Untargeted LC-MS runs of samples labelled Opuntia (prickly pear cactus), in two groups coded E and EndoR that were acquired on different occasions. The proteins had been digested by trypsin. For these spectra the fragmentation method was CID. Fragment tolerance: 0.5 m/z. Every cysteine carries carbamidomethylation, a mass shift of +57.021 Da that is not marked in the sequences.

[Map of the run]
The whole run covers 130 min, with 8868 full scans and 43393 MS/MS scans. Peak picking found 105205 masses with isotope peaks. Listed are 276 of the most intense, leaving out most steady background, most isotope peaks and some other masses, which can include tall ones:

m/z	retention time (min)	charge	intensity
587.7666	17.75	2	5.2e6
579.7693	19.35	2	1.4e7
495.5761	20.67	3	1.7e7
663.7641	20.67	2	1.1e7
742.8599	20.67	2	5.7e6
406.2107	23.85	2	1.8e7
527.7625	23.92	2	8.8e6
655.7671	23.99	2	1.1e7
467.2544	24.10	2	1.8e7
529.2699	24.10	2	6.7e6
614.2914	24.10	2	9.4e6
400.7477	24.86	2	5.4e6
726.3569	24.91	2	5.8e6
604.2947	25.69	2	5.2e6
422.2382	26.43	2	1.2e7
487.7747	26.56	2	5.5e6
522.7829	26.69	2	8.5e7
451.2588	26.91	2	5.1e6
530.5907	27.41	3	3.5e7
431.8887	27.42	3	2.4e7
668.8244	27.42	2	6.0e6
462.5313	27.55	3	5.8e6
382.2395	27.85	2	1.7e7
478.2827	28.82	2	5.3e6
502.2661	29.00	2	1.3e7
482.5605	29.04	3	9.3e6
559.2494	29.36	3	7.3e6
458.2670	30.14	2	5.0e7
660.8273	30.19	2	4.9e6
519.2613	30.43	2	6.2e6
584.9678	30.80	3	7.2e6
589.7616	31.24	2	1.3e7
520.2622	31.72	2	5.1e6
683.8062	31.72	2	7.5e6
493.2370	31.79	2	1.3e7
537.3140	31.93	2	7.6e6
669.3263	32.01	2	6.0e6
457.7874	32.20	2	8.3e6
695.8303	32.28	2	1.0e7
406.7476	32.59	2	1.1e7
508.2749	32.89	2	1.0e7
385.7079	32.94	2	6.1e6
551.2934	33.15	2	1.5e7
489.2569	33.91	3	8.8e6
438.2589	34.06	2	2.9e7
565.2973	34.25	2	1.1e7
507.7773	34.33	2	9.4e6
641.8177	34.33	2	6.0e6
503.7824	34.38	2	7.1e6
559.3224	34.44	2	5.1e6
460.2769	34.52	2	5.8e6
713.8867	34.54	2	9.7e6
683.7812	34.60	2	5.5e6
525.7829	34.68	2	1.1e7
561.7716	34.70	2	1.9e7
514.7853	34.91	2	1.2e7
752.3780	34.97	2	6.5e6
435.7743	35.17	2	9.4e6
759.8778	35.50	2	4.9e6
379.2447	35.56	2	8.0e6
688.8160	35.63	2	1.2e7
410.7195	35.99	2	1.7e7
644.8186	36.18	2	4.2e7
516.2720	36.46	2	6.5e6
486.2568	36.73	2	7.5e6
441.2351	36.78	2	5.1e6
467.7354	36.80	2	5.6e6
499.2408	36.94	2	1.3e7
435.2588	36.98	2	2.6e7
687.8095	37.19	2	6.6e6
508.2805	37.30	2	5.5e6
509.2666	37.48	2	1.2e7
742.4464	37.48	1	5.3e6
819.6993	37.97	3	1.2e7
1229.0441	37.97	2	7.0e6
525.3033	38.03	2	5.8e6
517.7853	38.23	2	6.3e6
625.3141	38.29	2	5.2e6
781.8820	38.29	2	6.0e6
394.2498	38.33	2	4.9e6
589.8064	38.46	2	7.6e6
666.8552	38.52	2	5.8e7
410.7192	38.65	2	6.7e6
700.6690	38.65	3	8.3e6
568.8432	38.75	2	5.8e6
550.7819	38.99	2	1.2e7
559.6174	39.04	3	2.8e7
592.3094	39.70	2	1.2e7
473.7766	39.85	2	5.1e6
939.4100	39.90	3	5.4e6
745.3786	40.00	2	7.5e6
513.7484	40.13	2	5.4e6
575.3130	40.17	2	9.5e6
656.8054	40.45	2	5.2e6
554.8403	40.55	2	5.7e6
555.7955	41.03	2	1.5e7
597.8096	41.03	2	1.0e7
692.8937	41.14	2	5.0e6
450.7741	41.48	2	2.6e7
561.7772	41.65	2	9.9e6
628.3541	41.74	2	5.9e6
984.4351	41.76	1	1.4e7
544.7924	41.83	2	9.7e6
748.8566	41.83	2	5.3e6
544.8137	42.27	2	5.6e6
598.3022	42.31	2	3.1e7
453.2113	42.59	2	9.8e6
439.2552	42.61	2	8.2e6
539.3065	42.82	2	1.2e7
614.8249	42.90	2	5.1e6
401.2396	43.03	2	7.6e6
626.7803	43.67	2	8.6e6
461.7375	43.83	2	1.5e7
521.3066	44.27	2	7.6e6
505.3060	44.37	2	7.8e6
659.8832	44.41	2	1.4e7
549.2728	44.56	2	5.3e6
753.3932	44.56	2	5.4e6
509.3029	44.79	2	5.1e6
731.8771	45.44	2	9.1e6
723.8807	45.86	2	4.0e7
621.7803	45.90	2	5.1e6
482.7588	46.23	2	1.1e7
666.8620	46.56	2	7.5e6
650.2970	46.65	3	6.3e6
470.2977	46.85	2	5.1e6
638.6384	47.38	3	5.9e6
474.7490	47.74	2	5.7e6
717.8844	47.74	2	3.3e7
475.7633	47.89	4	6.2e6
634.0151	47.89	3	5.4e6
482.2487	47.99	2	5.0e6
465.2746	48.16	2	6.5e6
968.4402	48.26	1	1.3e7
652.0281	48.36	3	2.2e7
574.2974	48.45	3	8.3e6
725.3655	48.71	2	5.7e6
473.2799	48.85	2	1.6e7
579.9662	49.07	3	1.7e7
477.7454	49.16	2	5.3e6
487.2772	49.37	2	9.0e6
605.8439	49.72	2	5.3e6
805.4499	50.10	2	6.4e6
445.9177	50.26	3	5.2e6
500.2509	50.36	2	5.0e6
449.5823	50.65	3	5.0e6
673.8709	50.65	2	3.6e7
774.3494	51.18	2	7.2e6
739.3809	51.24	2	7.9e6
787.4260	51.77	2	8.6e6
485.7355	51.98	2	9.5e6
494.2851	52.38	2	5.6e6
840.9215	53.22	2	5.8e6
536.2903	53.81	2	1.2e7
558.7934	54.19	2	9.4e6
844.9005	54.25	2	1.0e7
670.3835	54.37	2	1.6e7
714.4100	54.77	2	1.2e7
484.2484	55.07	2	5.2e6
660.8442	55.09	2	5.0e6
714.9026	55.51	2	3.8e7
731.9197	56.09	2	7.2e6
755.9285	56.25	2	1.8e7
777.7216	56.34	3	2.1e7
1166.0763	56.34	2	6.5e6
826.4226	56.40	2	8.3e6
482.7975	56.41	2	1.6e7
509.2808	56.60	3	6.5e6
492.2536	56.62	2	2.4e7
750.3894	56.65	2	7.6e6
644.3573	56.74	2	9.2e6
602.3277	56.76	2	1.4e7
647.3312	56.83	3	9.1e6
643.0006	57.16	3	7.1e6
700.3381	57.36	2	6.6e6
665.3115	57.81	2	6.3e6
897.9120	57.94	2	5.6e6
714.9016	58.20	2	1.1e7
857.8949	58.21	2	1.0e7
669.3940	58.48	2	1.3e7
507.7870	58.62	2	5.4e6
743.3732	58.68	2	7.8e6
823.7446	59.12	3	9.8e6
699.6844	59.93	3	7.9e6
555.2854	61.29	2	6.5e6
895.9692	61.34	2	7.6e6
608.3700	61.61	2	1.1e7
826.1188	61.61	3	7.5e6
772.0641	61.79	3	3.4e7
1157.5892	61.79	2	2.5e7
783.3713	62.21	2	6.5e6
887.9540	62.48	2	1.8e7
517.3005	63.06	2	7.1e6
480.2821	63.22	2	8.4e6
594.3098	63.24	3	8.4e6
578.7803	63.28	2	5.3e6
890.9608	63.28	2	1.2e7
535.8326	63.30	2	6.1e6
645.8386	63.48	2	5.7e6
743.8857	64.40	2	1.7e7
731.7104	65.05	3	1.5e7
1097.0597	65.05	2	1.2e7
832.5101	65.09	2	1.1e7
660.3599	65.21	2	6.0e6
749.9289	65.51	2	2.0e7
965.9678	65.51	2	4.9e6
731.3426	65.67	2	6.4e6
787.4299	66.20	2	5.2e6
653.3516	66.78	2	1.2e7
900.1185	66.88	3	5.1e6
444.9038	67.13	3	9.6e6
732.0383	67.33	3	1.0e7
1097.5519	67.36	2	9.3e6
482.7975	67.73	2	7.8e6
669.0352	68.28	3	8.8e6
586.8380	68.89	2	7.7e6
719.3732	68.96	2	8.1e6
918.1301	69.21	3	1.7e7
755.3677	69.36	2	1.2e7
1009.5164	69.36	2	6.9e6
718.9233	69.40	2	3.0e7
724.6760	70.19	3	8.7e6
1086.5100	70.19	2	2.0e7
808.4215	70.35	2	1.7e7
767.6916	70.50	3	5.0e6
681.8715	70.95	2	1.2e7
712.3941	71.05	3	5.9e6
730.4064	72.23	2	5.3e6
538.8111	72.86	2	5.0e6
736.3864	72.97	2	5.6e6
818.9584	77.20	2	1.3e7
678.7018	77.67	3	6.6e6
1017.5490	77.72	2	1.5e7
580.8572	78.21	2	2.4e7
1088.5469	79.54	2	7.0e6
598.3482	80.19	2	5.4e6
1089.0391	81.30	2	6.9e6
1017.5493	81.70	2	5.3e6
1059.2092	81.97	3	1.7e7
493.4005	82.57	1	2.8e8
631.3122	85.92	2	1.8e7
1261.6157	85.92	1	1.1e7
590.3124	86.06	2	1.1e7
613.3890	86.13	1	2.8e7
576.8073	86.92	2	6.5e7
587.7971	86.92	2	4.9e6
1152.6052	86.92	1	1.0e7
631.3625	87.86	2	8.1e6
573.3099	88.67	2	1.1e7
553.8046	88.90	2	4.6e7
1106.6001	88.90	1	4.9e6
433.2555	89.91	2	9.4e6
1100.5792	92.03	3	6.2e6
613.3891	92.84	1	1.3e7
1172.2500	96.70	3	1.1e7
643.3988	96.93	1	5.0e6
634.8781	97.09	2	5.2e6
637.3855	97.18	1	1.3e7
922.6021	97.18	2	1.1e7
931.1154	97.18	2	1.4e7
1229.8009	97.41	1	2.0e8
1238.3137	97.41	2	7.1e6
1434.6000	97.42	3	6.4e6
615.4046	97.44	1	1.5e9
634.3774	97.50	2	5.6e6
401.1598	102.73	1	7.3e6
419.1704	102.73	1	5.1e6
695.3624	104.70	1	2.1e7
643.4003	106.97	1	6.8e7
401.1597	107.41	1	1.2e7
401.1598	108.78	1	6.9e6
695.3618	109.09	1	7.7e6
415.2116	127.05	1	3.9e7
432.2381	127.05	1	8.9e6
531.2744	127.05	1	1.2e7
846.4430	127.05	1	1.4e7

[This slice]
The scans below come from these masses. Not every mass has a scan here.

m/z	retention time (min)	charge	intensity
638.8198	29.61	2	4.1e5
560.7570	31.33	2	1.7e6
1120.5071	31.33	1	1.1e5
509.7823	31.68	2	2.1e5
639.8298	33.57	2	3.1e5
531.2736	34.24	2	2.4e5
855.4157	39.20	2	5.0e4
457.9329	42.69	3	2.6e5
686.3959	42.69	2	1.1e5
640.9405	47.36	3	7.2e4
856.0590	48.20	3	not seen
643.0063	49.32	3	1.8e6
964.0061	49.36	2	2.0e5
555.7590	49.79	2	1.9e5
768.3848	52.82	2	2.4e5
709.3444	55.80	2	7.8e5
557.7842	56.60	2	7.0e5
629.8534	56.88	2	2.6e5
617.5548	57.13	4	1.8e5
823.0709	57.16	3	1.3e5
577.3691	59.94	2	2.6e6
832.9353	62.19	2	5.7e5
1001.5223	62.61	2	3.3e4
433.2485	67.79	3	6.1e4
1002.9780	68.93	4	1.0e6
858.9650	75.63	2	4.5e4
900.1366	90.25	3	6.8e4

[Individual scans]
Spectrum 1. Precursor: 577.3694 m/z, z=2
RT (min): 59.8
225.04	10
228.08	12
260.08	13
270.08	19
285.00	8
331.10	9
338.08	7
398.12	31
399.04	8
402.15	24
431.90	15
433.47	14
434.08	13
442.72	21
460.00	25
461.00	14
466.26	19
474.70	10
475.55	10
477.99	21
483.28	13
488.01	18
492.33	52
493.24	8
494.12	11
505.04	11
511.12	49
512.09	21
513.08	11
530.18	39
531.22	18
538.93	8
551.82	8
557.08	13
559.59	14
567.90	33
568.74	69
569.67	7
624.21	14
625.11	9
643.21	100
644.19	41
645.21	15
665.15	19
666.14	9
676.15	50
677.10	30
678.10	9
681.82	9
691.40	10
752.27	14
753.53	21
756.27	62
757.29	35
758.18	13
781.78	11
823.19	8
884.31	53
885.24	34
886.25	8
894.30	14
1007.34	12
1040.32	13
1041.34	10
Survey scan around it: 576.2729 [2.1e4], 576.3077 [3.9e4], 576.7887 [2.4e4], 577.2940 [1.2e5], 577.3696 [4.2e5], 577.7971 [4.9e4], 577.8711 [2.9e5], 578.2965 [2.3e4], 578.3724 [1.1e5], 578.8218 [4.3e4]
Peaks accounted for: 260.08 y2 +LK, 331.10 y3 +A, 402.15 y4 +A, 530.18 y5 +Q, 643.21 y6 +I, 756.27 y7 +I, 884.31 y8 +Q, 442.72 y8++, 492.33 y9++ +V, 270.08 b3 +IGV, 398.12 b4 +Q, 511.12 b5 +I, 624.21 b6 +I, 752.27 b7 +Q, 894.30 b9 +AA, 1007.34 b10 +L, 494.12 b5-NH3, 567.90 p-H2O++, 399.04 b4 isotope, 512.09 b5 isotope, 531.22 y5 isotope, 644.19 y6 isotope, 757.29 y7 isotope, 885.24 y8 isotope
Plausible peptides:
  IGVQIIQAALK	99%

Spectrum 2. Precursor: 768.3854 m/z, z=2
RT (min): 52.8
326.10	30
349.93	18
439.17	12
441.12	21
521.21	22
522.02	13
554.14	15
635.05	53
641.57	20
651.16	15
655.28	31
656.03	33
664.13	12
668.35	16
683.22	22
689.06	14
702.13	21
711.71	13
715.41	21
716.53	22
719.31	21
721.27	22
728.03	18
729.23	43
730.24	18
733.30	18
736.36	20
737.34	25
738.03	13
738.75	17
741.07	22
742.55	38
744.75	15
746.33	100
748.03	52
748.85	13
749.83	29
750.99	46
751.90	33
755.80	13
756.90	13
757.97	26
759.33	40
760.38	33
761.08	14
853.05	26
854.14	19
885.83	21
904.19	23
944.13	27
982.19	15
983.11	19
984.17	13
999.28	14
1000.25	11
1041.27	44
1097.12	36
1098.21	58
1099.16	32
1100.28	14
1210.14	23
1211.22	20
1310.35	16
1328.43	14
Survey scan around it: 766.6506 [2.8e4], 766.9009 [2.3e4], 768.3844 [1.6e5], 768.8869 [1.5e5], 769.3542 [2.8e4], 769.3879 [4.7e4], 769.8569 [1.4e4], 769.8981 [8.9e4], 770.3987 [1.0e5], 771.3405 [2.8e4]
Peaks accounted for: 651.16 y5, 853.05 y7 +SD, 982.19 y8 +E, 1097.12 y9 +D, 1210.14 y10 +L, 655.28 y11++ +V, 711.71 y12++ +L, 326.10 b3 +LLV, 439.17 b4 +L, 554.14 b5 +D, 683.22 b6 +E, 759.33 p-H2O++, 1211.22 y10 isotope
Plausible peptides:
  LLVLDESDEM(ox)LSR	99%

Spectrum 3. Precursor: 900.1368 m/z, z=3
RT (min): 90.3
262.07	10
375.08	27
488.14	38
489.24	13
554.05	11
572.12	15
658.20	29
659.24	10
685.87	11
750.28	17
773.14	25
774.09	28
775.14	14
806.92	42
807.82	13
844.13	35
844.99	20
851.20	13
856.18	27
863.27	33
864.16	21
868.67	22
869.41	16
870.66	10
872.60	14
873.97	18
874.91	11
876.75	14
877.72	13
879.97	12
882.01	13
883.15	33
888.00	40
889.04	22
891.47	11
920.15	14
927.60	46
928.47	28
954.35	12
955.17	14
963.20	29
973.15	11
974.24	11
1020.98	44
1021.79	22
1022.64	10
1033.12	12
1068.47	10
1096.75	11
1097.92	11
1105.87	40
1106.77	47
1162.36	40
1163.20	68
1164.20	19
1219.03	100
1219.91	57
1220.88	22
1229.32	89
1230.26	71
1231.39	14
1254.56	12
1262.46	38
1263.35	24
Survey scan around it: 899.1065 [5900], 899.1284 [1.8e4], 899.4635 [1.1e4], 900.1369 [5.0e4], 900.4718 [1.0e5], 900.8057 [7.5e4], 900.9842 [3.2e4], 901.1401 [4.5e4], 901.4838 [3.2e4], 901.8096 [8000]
Peaks accounted for: 262.07 y2 +SR, 375.08 y3 +L, 488.14 y4 +I, 658.20 y6 +GI, 773.14 y7 +D, 844.13 y8 +A, 685.87 y18+++, 750.28 b13++, 806.92 b14++ +L, 863.27 b15++ +L, 927.60 b16++ +E, 963.20 b17++ +A, 1020.98 b18++ +D, 1105.87 b20++ +GI, 1162.36 b21++ +I, 1219.03 b22++ +L, 1262.46 b23++ +S, 954.35 b17-H2O++, 489.24 y4 isotope, 659.24 y6 isotope, 844.99 y8 isotope
Plausible peptides:
  IENTEGLTHFDEILLEADGIILSR	90%

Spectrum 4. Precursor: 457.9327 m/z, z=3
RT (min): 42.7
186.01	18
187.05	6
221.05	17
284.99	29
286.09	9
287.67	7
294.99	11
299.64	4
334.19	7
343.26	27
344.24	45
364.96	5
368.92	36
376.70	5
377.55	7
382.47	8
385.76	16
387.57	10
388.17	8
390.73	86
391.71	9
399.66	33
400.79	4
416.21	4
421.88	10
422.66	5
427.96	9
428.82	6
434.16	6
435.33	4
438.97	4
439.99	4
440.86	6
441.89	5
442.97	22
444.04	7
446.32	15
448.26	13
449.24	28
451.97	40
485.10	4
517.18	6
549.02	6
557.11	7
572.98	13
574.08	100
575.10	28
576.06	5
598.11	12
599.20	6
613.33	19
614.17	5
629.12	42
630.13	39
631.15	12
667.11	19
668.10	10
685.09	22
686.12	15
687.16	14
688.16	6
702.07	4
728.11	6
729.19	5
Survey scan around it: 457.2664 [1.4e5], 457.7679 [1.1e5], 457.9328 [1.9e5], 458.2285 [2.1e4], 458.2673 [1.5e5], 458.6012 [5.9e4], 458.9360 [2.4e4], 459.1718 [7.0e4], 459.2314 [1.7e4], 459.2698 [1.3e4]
Peaks accounted for: 517.18 y4, 574.08 y5 +G, 344.24 y6++ +I, 387.57 y7++ +S, 485.10 b4, 598.11 b5 +L, 685.09 b6 +S, 343.26 b6++, 399.66 b7++ +I, 427.96 b8++ +G, 390.73 b7-H2O++, 613.33 b11++ or y11-H2O++, 451.97 p-H2O+++, 575.10 y5 isotope, 599.20 b5 isotope
Plausible peptides:
  KNIELSIGELQK	99%

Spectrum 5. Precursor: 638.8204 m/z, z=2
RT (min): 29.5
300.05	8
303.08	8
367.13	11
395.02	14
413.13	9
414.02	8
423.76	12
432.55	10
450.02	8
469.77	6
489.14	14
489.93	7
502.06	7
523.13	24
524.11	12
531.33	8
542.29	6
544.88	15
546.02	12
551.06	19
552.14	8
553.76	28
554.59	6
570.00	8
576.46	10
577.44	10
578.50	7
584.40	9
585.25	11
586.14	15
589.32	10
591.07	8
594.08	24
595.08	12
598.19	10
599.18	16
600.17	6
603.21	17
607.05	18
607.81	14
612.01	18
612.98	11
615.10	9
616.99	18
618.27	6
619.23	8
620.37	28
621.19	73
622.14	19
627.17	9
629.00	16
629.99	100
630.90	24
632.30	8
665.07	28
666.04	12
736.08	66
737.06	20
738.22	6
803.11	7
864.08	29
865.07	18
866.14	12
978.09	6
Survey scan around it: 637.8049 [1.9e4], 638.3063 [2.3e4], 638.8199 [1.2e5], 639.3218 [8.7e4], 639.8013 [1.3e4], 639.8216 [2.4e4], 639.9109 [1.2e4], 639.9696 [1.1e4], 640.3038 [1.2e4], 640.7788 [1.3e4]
Peaks accounted for: 303.08 y2 +QR, 450.02 y3 +M(ox), 551.06 y4 +T, 665.07 y5 +N, 736.08 y6 +A, 864.08 y7 +Q, 432.55 y7++, 489.14 y8++ +L, 300.05 b3 +EGL, 413.13 b4 +L, 395.02 b4-H2O, 523.13 b5-H2O, 594.08 b6-H2O, 629.99 p-H2O++, 552.14 y4 isotope, 666.04 y5 isotope, 737.06 y6 isotope, 865.07 y7 isotope
Plausible peptides:
  EGLLQANTM(ox)QR	99%

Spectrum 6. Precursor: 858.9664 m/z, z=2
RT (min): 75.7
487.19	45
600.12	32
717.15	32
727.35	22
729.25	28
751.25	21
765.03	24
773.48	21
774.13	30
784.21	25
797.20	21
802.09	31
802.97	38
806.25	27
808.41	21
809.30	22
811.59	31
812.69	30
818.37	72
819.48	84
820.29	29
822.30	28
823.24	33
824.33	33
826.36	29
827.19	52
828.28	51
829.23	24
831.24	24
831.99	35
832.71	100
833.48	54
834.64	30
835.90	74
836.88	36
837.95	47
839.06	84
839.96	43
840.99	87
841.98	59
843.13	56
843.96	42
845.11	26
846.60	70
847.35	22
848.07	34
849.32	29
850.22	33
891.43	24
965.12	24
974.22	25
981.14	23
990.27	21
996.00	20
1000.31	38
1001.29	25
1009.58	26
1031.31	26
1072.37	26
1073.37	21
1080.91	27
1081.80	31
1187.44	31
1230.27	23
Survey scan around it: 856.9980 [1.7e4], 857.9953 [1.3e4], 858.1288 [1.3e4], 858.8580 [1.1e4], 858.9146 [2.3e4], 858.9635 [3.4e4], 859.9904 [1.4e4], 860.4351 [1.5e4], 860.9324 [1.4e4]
Peaks accounted for: 487.19 y4, 600.12 y5 +I, 784.21 y7 +AL, 1000.31 y9 +TD, 717.15 b7, 818.37 b8 +T, 1230.27 b12, 850.22 p-H2O++, 1001.29 y9 isotope
Plausible peptides:
  GIAM(ox)EQATDALINLIK	90%

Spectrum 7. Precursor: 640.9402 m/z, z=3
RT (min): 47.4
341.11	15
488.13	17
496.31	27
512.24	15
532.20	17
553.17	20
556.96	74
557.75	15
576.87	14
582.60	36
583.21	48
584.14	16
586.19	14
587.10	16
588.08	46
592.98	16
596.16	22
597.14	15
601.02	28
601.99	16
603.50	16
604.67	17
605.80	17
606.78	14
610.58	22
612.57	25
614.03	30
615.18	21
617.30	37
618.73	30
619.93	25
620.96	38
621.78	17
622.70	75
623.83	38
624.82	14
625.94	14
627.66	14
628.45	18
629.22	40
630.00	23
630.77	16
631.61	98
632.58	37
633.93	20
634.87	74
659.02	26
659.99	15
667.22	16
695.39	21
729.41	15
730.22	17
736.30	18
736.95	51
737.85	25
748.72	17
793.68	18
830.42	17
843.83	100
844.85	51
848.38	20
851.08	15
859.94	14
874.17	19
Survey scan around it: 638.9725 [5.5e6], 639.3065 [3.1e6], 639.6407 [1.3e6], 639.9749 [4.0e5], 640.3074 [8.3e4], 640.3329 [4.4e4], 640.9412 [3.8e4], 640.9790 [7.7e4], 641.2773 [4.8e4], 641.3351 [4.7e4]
Peaks accounted for: 488.13 b8++, 596.16 b10++ +DT, 631.61 b11++ +A, 667.22 b12++ +A, 748.72 b13++ +Y, 874.17 b15++ +YS, 588.08 y4 or y10++, 730.22 y6 or y12++
Plausible peptides:
  DFEAHM(ox)LDDTAAYYSR	35%

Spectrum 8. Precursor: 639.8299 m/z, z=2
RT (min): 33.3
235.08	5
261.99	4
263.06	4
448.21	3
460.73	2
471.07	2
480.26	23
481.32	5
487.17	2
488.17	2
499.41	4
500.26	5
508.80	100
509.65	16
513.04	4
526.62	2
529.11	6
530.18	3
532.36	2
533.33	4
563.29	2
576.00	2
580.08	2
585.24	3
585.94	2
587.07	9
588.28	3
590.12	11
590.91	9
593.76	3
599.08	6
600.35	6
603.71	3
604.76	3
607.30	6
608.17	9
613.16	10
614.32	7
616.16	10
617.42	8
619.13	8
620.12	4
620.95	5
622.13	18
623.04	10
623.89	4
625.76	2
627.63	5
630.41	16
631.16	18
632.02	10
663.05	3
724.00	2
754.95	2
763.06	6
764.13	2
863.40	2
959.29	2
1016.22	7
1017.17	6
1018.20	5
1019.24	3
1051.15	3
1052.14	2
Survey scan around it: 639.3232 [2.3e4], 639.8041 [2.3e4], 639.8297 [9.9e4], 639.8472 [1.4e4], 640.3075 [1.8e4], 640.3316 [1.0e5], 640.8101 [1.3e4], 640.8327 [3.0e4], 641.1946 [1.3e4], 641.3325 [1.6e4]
Peaks accounted for: 261.99 y2 +SR, 529.11 y5 +PAV, 616.16 y6 +S, 763.06 y7 +M(ox), 959.29 y9 +PV, 480.26 y9++, 1016.22 y10 +G, 508.80 y10++, 590.12 y11++ +Y, 263.06 b2 +VY, 663.05 b6, 599.08 y6-NH3, 488.17 a5, 630.41 p-H2O++, 764.13 y7 isotope
Plausible peptides:
  VYGPVM(ox)SPAVSR	98%

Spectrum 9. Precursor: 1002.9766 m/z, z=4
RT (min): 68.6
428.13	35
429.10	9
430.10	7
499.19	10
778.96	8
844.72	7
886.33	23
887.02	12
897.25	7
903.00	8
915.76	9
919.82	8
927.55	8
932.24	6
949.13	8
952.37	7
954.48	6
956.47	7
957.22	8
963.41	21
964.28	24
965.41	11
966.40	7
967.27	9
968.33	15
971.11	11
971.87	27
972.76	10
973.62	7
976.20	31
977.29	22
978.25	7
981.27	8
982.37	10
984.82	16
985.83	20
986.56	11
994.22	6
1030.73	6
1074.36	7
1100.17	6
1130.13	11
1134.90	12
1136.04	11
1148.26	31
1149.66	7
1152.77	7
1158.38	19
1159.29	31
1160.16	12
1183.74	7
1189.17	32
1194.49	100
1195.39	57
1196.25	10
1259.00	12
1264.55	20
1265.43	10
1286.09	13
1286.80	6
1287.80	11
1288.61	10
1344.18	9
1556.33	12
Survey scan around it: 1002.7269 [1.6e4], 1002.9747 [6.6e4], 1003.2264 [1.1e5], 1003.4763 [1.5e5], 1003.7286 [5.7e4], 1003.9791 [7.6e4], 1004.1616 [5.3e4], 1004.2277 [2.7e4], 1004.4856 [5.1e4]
Peaks accounted for: no assignments
Plausible peptides: not identified

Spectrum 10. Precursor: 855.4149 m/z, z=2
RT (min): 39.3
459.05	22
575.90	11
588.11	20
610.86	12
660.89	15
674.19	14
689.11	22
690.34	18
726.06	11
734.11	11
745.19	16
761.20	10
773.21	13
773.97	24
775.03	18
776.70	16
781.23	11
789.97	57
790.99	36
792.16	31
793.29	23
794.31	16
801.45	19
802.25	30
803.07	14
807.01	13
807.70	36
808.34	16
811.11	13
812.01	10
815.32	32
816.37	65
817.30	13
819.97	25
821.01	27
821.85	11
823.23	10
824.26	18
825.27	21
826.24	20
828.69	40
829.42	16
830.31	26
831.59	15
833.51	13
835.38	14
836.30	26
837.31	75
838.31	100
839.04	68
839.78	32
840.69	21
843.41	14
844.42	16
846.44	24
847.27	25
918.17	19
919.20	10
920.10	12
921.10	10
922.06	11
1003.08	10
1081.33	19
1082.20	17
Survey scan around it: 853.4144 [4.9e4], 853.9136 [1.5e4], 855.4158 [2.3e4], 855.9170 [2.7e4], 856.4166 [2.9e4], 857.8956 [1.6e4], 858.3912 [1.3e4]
Peaks accounted for: 459.05 y4, 588.11 y5 +E, 689.11 y6 +T, 789.97 y7 +T, 918.17 y8 +Q, 1081.33 y9 +Y, 920.10 b7, 846.44 p-H2O++, 790.99 y7 isotope, 919.20 y8 isotope
Plausible peptides:
  ELEEQYQTTEAQLK	99%

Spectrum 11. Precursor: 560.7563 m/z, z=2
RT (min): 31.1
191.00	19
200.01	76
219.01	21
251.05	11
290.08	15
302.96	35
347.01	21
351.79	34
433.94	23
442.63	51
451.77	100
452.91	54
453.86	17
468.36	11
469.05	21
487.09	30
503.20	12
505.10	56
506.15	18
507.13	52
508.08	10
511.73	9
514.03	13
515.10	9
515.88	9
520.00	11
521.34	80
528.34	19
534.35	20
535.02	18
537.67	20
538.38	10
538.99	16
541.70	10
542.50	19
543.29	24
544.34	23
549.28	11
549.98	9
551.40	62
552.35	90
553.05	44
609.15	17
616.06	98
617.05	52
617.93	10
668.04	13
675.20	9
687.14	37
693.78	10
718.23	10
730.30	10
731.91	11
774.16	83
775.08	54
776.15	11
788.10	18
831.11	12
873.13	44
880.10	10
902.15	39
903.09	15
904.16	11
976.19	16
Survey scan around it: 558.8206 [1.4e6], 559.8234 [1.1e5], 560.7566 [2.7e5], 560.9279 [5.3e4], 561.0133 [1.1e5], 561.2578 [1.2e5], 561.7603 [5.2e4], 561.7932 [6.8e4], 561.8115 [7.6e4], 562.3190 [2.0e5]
Peaks accounted for: 290.08 y2 +DR, 616.06 y4 +YY, 687.14 y5 +A, 774.16 y6 +S, 902.15 y7 +Q, 451.77 y7++, 219.01 b2 +AF, 347.01 b3 +Q, 433.94 b4 +S, 505.10 b5 +A, 668.04 b6 +Y, 831.11 b7 +Y, 487.09 b5-H2O, 191.00 a2, 551.40 p-H2O++, 506.15 b5 isotope, 617.05 y4 isotope, 903.09 y7 isotope
Plausible peptides:
  AFQSAYYDR	99%

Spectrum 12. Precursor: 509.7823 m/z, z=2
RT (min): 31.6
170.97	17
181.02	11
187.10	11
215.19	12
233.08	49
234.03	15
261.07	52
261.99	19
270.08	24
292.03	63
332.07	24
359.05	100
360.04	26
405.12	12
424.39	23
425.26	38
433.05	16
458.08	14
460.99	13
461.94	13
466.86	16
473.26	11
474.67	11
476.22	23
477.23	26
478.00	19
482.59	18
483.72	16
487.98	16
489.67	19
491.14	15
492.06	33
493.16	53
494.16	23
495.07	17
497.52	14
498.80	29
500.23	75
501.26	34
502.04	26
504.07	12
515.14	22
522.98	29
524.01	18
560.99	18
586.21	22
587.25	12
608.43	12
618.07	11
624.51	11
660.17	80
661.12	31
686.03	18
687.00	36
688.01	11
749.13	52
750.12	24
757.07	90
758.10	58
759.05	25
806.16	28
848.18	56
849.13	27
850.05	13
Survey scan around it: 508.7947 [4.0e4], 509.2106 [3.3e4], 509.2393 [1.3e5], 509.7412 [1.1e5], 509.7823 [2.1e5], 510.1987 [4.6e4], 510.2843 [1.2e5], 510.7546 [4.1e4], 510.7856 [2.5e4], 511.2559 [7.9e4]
Peaks accounted for: 359.05 y3 +PDK, 458.08 y4 +V, 515.14 y5 +G, 586.21 y6 +A, 749.13 y7 +Y, 848.18 y8 +V, 170.97 b2 +AV, 270.08 b3 +V, 433.05 b4 +Y, 504.07 b5 +A, 560.99 b6 +G, 660.17 b7 +V, 757.07 b8 +P, 405.12 a4, 360.04 y3 isotope, 661.12 b7 isotope, 750.12 y7 isotope, 849.13 y8 isotope
Plausible peptides:
  AVVYAGVPDK	99%

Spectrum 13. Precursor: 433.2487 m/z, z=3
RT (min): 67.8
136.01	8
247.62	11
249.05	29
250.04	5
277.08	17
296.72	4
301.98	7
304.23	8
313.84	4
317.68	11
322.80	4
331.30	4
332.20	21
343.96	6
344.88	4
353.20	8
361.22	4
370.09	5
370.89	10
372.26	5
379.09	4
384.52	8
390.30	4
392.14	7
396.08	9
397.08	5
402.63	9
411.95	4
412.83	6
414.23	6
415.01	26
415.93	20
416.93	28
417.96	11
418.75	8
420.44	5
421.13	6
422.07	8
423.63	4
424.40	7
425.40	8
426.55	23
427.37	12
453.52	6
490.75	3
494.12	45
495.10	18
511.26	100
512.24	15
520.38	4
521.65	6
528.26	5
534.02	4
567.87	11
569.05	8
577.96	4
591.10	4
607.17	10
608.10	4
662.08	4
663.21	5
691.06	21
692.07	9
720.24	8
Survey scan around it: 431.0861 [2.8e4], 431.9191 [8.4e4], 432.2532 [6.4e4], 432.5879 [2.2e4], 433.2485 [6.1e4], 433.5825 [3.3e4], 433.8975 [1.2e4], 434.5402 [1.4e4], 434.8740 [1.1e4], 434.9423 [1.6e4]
Peaks accounted for: 494.12 y4, 247.62 y4++, 607.17 y5 +L, 304.23 y5++, 720.24 y6 +I, 511.26 y8++ +DW, 567.87 y9++ +L, 277.08 b2 +YL, 392.14 b3 +D, 577.96 b4 +W, 691.06 b5 +I, 402.63 b6++ +L, 249.05 a2, 495.10 y4 isotope, 608.10 y5 isotope, 692.07 b5 isotope
Plausible peptides:
  YLDWILPHIK	99%

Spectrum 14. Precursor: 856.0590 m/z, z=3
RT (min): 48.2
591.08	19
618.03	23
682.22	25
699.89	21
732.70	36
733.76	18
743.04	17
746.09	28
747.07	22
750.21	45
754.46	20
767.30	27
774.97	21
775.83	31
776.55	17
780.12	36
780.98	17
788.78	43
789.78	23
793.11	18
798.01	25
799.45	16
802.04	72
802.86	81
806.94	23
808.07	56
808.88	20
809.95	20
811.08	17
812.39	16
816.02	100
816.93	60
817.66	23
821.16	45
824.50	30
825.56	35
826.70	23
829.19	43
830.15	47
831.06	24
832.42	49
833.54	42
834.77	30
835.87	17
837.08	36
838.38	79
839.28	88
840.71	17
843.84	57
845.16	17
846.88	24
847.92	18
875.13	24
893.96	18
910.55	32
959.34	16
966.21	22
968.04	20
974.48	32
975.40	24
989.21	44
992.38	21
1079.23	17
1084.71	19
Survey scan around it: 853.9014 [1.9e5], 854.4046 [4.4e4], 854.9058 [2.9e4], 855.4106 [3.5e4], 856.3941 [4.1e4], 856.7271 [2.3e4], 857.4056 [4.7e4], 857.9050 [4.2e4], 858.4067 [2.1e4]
Peaks accounted for: 798.01 y13++, 732.70 b13++
Plausible peptides:
  ATNIDDVDKTM(ox)DEINEQTDNLR	90%

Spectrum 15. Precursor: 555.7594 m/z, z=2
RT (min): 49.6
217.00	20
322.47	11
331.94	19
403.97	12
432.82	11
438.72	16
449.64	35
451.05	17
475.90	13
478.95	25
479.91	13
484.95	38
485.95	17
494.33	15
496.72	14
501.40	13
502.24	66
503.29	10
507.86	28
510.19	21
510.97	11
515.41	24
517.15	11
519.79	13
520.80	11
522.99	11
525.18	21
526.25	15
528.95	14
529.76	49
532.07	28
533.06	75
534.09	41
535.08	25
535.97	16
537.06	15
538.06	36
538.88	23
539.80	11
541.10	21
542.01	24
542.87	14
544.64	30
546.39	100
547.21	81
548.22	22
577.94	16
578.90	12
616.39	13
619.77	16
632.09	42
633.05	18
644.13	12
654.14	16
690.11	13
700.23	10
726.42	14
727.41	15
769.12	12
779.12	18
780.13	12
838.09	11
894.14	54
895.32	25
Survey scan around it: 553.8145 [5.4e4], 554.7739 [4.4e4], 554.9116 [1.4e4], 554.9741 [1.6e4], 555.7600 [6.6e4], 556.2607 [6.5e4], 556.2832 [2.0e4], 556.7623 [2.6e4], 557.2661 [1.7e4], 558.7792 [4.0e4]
Peaks accounted for: 403.97 y3 +WAK, 533.06 y4 +E, 632.09 y5 +V, 779.12 y6 +F, 894.14 y7 +D, 217.00 b2 +TD, 331.94 b3 +D, 478.95 b4 +F, 577.94 b5 +V, 546.39 p-H2O++, 633.05 y5 isotope, 780.13 y6 isotope, 895.32 y7 isotope
Plausible peptides:
  TDDFVEWAK	98%

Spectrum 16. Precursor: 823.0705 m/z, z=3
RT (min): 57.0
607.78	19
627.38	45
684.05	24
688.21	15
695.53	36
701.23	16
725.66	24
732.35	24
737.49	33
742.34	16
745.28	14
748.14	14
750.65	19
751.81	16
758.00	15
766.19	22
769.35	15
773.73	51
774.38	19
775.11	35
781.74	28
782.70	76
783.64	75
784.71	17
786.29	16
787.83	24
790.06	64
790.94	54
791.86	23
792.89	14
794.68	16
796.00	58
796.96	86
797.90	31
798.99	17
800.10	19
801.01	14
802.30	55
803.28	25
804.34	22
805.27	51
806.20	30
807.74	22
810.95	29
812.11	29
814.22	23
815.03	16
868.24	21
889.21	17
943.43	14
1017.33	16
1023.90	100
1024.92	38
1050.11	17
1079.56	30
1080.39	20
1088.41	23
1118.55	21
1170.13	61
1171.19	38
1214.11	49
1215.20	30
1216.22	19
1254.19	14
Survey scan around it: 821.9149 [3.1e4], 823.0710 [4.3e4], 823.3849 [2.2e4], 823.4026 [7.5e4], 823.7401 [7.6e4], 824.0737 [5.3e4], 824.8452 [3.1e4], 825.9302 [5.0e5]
Peaks accounted for: 742.34 y6, 889.21 y7 +F, 607.78 y10++ +PLD, 1023.90 y18++, 1170.13 y20++ +YE, 627.38 b11++, 790.06 b14++ +PLD, 732.35 b6 or b13++
Plausible peptides:
  KYEPTIGVEVHPLDFYTNCGK	90%

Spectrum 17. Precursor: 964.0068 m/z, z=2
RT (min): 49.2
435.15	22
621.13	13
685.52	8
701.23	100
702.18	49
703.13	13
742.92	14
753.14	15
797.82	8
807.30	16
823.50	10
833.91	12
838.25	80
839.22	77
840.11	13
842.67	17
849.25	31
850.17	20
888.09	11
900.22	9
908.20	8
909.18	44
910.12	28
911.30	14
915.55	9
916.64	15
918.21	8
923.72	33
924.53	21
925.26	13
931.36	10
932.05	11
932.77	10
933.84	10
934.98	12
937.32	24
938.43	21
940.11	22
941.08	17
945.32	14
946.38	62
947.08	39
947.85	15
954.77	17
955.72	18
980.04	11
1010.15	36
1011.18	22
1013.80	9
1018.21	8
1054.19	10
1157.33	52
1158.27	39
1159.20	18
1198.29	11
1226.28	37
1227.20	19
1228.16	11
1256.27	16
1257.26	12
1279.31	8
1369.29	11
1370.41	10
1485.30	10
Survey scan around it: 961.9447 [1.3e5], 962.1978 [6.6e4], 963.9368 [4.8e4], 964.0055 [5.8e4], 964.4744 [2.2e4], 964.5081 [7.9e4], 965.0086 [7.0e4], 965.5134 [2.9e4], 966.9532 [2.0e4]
Peaks accounted for: 701.23 y6, 838.25 y7 +H, 909.18 y8 +A, 1010.15 y9 +T, 1157.33 y10 +F, 1256.27 y11 +V, 1369.29 y12 +L, 742.92 y13++ +D, 842.67 y15++ +TV, 1018.21 b9, 1226.28 b11 +AH, 753.14 b7-NH3, 900.22 b8-NH3, 954.77 p-H2O++, 702.18 y6 isotope, 910.12 y8 isotope, 1011.18 y9 isotope, 1158.27 y10 isotope, 1227.20 b11 isotope, 1257.26 y11 isotope, 1370.41 y12 isotope
Plausible peptides:
  NQTVDLVFTAHPTQSIR	99%

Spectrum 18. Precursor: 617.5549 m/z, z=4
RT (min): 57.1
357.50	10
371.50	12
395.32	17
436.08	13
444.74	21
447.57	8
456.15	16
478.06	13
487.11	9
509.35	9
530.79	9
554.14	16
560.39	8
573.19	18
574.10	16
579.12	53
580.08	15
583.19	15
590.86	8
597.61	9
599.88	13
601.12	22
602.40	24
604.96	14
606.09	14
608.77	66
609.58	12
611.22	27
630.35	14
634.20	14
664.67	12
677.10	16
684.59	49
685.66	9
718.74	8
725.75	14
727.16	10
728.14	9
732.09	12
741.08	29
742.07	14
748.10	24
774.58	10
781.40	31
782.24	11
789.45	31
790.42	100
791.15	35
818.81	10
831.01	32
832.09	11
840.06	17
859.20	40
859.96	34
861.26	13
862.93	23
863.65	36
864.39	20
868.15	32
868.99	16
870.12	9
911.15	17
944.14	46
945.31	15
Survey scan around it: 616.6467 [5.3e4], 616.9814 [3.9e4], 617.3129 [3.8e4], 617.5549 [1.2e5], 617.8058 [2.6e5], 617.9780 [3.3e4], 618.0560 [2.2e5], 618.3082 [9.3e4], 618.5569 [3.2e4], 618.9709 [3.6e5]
Peaks accounted for: 478.06 y4, 579.12 y5 +T, 725.75 y12++, 840.06 y14++ +VE, 560.39 y14+++, 789.45 b7, 395.32 b7++, 509.35 b9++ +VE, 863.65 b15++, 580.08 y5 isotope
Plausible peptides:
  KYEPTIGVEVHPLDFYTNCGK	90%

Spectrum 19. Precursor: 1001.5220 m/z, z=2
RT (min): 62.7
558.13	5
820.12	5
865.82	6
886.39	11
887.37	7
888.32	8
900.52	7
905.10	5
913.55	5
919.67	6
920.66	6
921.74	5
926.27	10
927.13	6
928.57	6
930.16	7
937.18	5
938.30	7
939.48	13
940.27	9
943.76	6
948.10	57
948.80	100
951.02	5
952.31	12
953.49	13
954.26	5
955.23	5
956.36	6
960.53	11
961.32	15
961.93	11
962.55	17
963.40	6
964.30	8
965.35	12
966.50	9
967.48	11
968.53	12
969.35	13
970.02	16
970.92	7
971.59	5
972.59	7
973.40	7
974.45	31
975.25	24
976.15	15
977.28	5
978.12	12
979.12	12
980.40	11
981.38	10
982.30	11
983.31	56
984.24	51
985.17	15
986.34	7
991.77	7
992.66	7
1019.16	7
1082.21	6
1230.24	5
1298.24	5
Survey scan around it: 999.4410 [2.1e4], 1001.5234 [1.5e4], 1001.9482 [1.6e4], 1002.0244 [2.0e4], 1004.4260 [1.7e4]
Peaks accounted for: 983.31 y9
Plausible peptides:
  LCAVM(ox)LDTVGPELQVVNK	60%

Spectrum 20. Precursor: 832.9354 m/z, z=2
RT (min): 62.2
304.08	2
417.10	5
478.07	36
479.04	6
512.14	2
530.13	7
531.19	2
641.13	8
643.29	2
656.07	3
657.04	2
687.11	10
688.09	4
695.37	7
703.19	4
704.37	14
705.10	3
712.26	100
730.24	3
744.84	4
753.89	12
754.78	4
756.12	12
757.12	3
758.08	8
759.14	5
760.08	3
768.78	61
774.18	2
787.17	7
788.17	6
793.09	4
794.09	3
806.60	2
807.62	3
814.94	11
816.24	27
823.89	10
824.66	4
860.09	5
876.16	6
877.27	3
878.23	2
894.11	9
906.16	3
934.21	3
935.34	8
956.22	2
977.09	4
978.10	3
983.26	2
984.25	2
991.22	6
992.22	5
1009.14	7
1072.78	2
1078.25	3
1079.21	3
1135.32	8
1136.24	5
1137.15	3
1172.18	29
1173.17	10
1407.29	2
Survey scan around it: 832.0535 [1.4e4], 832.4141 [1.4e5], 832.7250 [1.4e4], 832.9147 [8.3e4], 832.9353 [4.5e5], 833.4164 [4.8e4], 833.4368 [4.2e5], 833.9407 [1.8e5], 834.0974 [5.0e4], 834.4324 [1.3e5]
Peaks accounted for: 304.08 y2 +ER, 417.10 y3 +L, 643.29 y5 +LL, 730.24 y6 +S, 787.17 y7 +G, 934.21 y8 +F, 991.22 y9 +G, 1078.25 y10 +S, 704.37 y15++, 753.89 y16++ +V, 935.34 b12, 712.26 y6-H2O, 656.07 b9-H2O, 860.09 b11-H2O, 703.19 a10, 1135.32 b14 or y11, 823.89 p-H2O++, 1079.21 y10 isotope
Plausible peptides:
  SAVGGGTGSGFGSLLLER	99%

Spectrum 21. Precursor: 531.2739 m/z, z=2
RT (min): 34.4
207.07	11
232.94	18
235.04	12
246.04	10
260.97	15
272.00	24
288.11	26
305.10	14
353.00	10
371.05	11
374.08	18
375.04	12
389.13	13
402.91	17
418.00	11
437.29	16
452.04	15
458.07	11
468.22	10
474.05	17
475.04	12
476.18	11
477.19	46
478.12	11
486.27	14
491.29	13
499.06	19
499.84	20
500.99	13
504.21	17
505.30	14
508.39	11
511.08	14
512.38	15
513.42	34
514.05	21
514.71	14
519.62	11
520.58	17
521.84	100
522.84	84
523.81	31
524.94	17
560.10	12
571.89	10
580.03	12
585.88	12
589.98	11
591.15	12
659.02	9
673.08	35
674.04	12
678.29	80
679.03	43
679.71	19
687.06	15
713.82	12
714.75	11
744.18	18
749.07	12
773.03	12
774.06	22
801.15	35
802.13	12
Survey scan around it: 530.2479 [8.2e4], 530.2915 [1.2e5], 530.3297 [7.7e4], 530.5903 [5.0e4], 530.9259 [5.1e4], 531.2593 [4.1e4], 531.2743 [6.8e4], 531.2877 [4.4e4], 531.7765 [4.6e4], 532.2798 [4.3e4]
Peaks accounted for: no assignments
Plausible peptides: no reliable match

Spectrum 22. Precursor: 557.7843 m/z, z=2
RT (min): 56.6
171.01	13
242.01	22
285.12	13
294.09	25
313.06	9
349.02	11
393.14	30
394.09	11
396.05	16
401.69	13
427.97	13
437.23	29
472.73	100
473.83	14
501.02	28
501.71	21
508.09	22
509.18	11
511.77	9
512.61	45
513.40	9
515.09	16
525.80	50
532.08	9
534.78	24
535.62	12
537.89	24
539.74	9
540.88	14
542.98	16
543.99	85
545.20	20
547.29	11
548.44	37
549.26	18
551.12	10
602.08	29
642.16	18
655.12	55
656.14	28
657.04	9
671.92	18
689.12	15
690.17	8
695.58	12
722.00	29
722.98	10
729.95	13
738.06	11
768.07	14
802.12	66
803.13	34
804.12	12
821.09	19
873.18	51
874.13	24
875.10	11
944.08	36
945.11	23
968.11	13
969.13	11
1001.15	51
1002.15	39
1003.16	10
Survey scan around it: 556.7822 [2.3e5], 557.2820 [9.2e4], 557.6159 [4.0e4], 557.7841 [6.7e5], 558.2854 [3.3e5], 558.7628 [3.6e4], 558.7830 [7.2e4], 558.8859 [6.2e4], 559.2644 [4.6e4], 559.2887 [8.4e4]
Peaks accounted for: 294.09 y2 +FK, 393.14 y3 +V, 508.09 y4 +D, 655.12 y5 +F, 802.12 y6 +M(ox), 401.69 y6++, 873.18 y7 +A, 437.23 y7++, 944.08 y8 +A, 472.73 y8++, 1001.15 y9 +G, 501.02 y9++, 171.01 b2 +IG, 242.01 b3 +A, 313.06 b4 +A, 722.00 b7 +M(ox)FD, 821.09 b8 +V, 968.11 b9 +F, 548.44 p-H2O++, 394.09 y3 isotope, 656.14 y5 isotope, 722.98 b7 isotope, 803.13 y6 isotope, 874.13 y7 isotope, 945.11 y8 isotope, 1002.15 y9 isotope
Plausible peptides:
  IGAAM(ox)FDVFK	99%

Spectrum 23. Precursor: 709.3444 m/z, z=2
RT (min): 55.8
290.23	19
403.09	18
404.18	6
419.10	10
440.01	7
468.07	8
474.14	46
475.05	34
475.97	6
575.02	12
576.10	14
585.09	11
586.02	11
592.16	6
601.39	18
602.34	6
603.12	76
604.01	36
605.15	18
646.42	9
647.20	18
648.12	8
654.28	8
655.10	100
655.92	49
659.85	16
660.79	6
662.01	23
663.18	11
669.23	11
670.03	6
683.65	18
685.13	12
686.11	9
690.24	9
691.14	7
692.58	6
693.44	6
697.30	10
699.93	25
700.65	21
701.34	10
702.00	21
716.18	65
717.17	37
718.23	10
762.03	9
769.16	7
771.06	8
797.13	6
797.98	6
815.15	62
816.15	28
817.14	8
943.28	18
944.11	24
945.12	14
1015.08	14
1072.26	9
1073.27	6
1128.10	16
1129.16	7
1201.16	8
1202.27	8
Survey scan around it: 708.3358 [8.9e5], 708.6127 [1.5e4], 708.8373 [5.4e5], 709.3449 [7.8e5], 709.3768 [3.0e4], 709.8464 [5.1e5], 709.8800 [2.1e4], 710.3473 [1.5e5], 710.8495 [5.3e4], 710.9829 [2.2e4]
Peaks accounted for: 403.09 y3 +LDR, 474.14 y4 +A, 716.18 y6 +IE, 943.28 y8 +QV, 1072.26 y9 +E, 1201.16 y10 +E, 601.39 y10++, 702.00 b6, 944.11 b8 +IE, 1015.08 b9 +A, 592.16 y10-H2O++, 586.02 b5-NH3, 685.13 b6-NH3, 575.02 a5, 585.09 b5-H2O or y5-H2O, 603.12 y5 or b5, 815.15 y7 or b7, 404.18 y3 isotope, 717.17 y6 isotope, 945.12 b8 isotope, 1073.27 y9 isotope, 1202.27 y10 isotope
Plausible peptides:
  TDEEQVIEALDR	99%

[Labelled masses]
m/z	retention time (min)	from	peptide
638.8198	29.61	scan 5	EGLLQANTM(ox)QR
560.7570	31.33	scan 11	AFQSAYYDR
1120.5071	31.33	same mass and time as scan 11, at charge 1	AFQSAYYDR
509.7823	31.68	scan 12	AVVYAGVPDK
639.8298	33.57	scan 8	VYGPVM(ox)SPAVSR
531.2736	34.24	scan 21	unknown
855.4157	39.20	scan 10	ELEEQYQTTEAQLK
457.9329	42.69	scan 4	KNIELSIGELQK
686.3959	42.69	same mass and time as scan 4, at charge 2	KNIELSIGELQK
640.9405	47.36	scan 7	DFEAHM(ox)LDDTAAYYSR (only a guess)
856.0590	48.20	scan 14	ATNIDDVDKTM(ox)DEINEQTDNLR
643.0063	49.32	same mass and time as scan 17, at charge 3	NQTVDLVFTAHPTQSIR
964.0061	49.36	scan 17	NQTVDLVFTAHPTQSIR
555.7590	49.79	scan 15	TDDFVEWAK
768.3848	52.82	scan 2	LLVLDESDEM(ox)LSR
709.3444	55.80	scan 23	TDEEQVIEALDR
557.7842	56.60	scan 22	IGAAM(ox)FDVFK
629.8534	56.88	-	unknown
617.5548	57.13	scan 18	KYEPTIGVEVHPLDFYTNCGK
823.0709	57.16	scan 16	KYEPTIGVEVHPLDFYTNCGK
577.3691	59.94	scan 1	IGVQIIQAALK
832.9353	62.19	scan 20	SAVGGGTGSGFGSLLLER
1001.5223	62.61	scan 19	LCAVM(ox)LDTVGPELQVVNK (uncertain)
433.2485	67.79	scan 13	YLDWILPHIK
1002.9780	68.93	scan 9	unknown
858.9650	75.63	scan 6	GIAM(ox)EQATDALINLIK
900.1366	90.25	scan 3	IENTEGLTHFDEILLEADGIILSR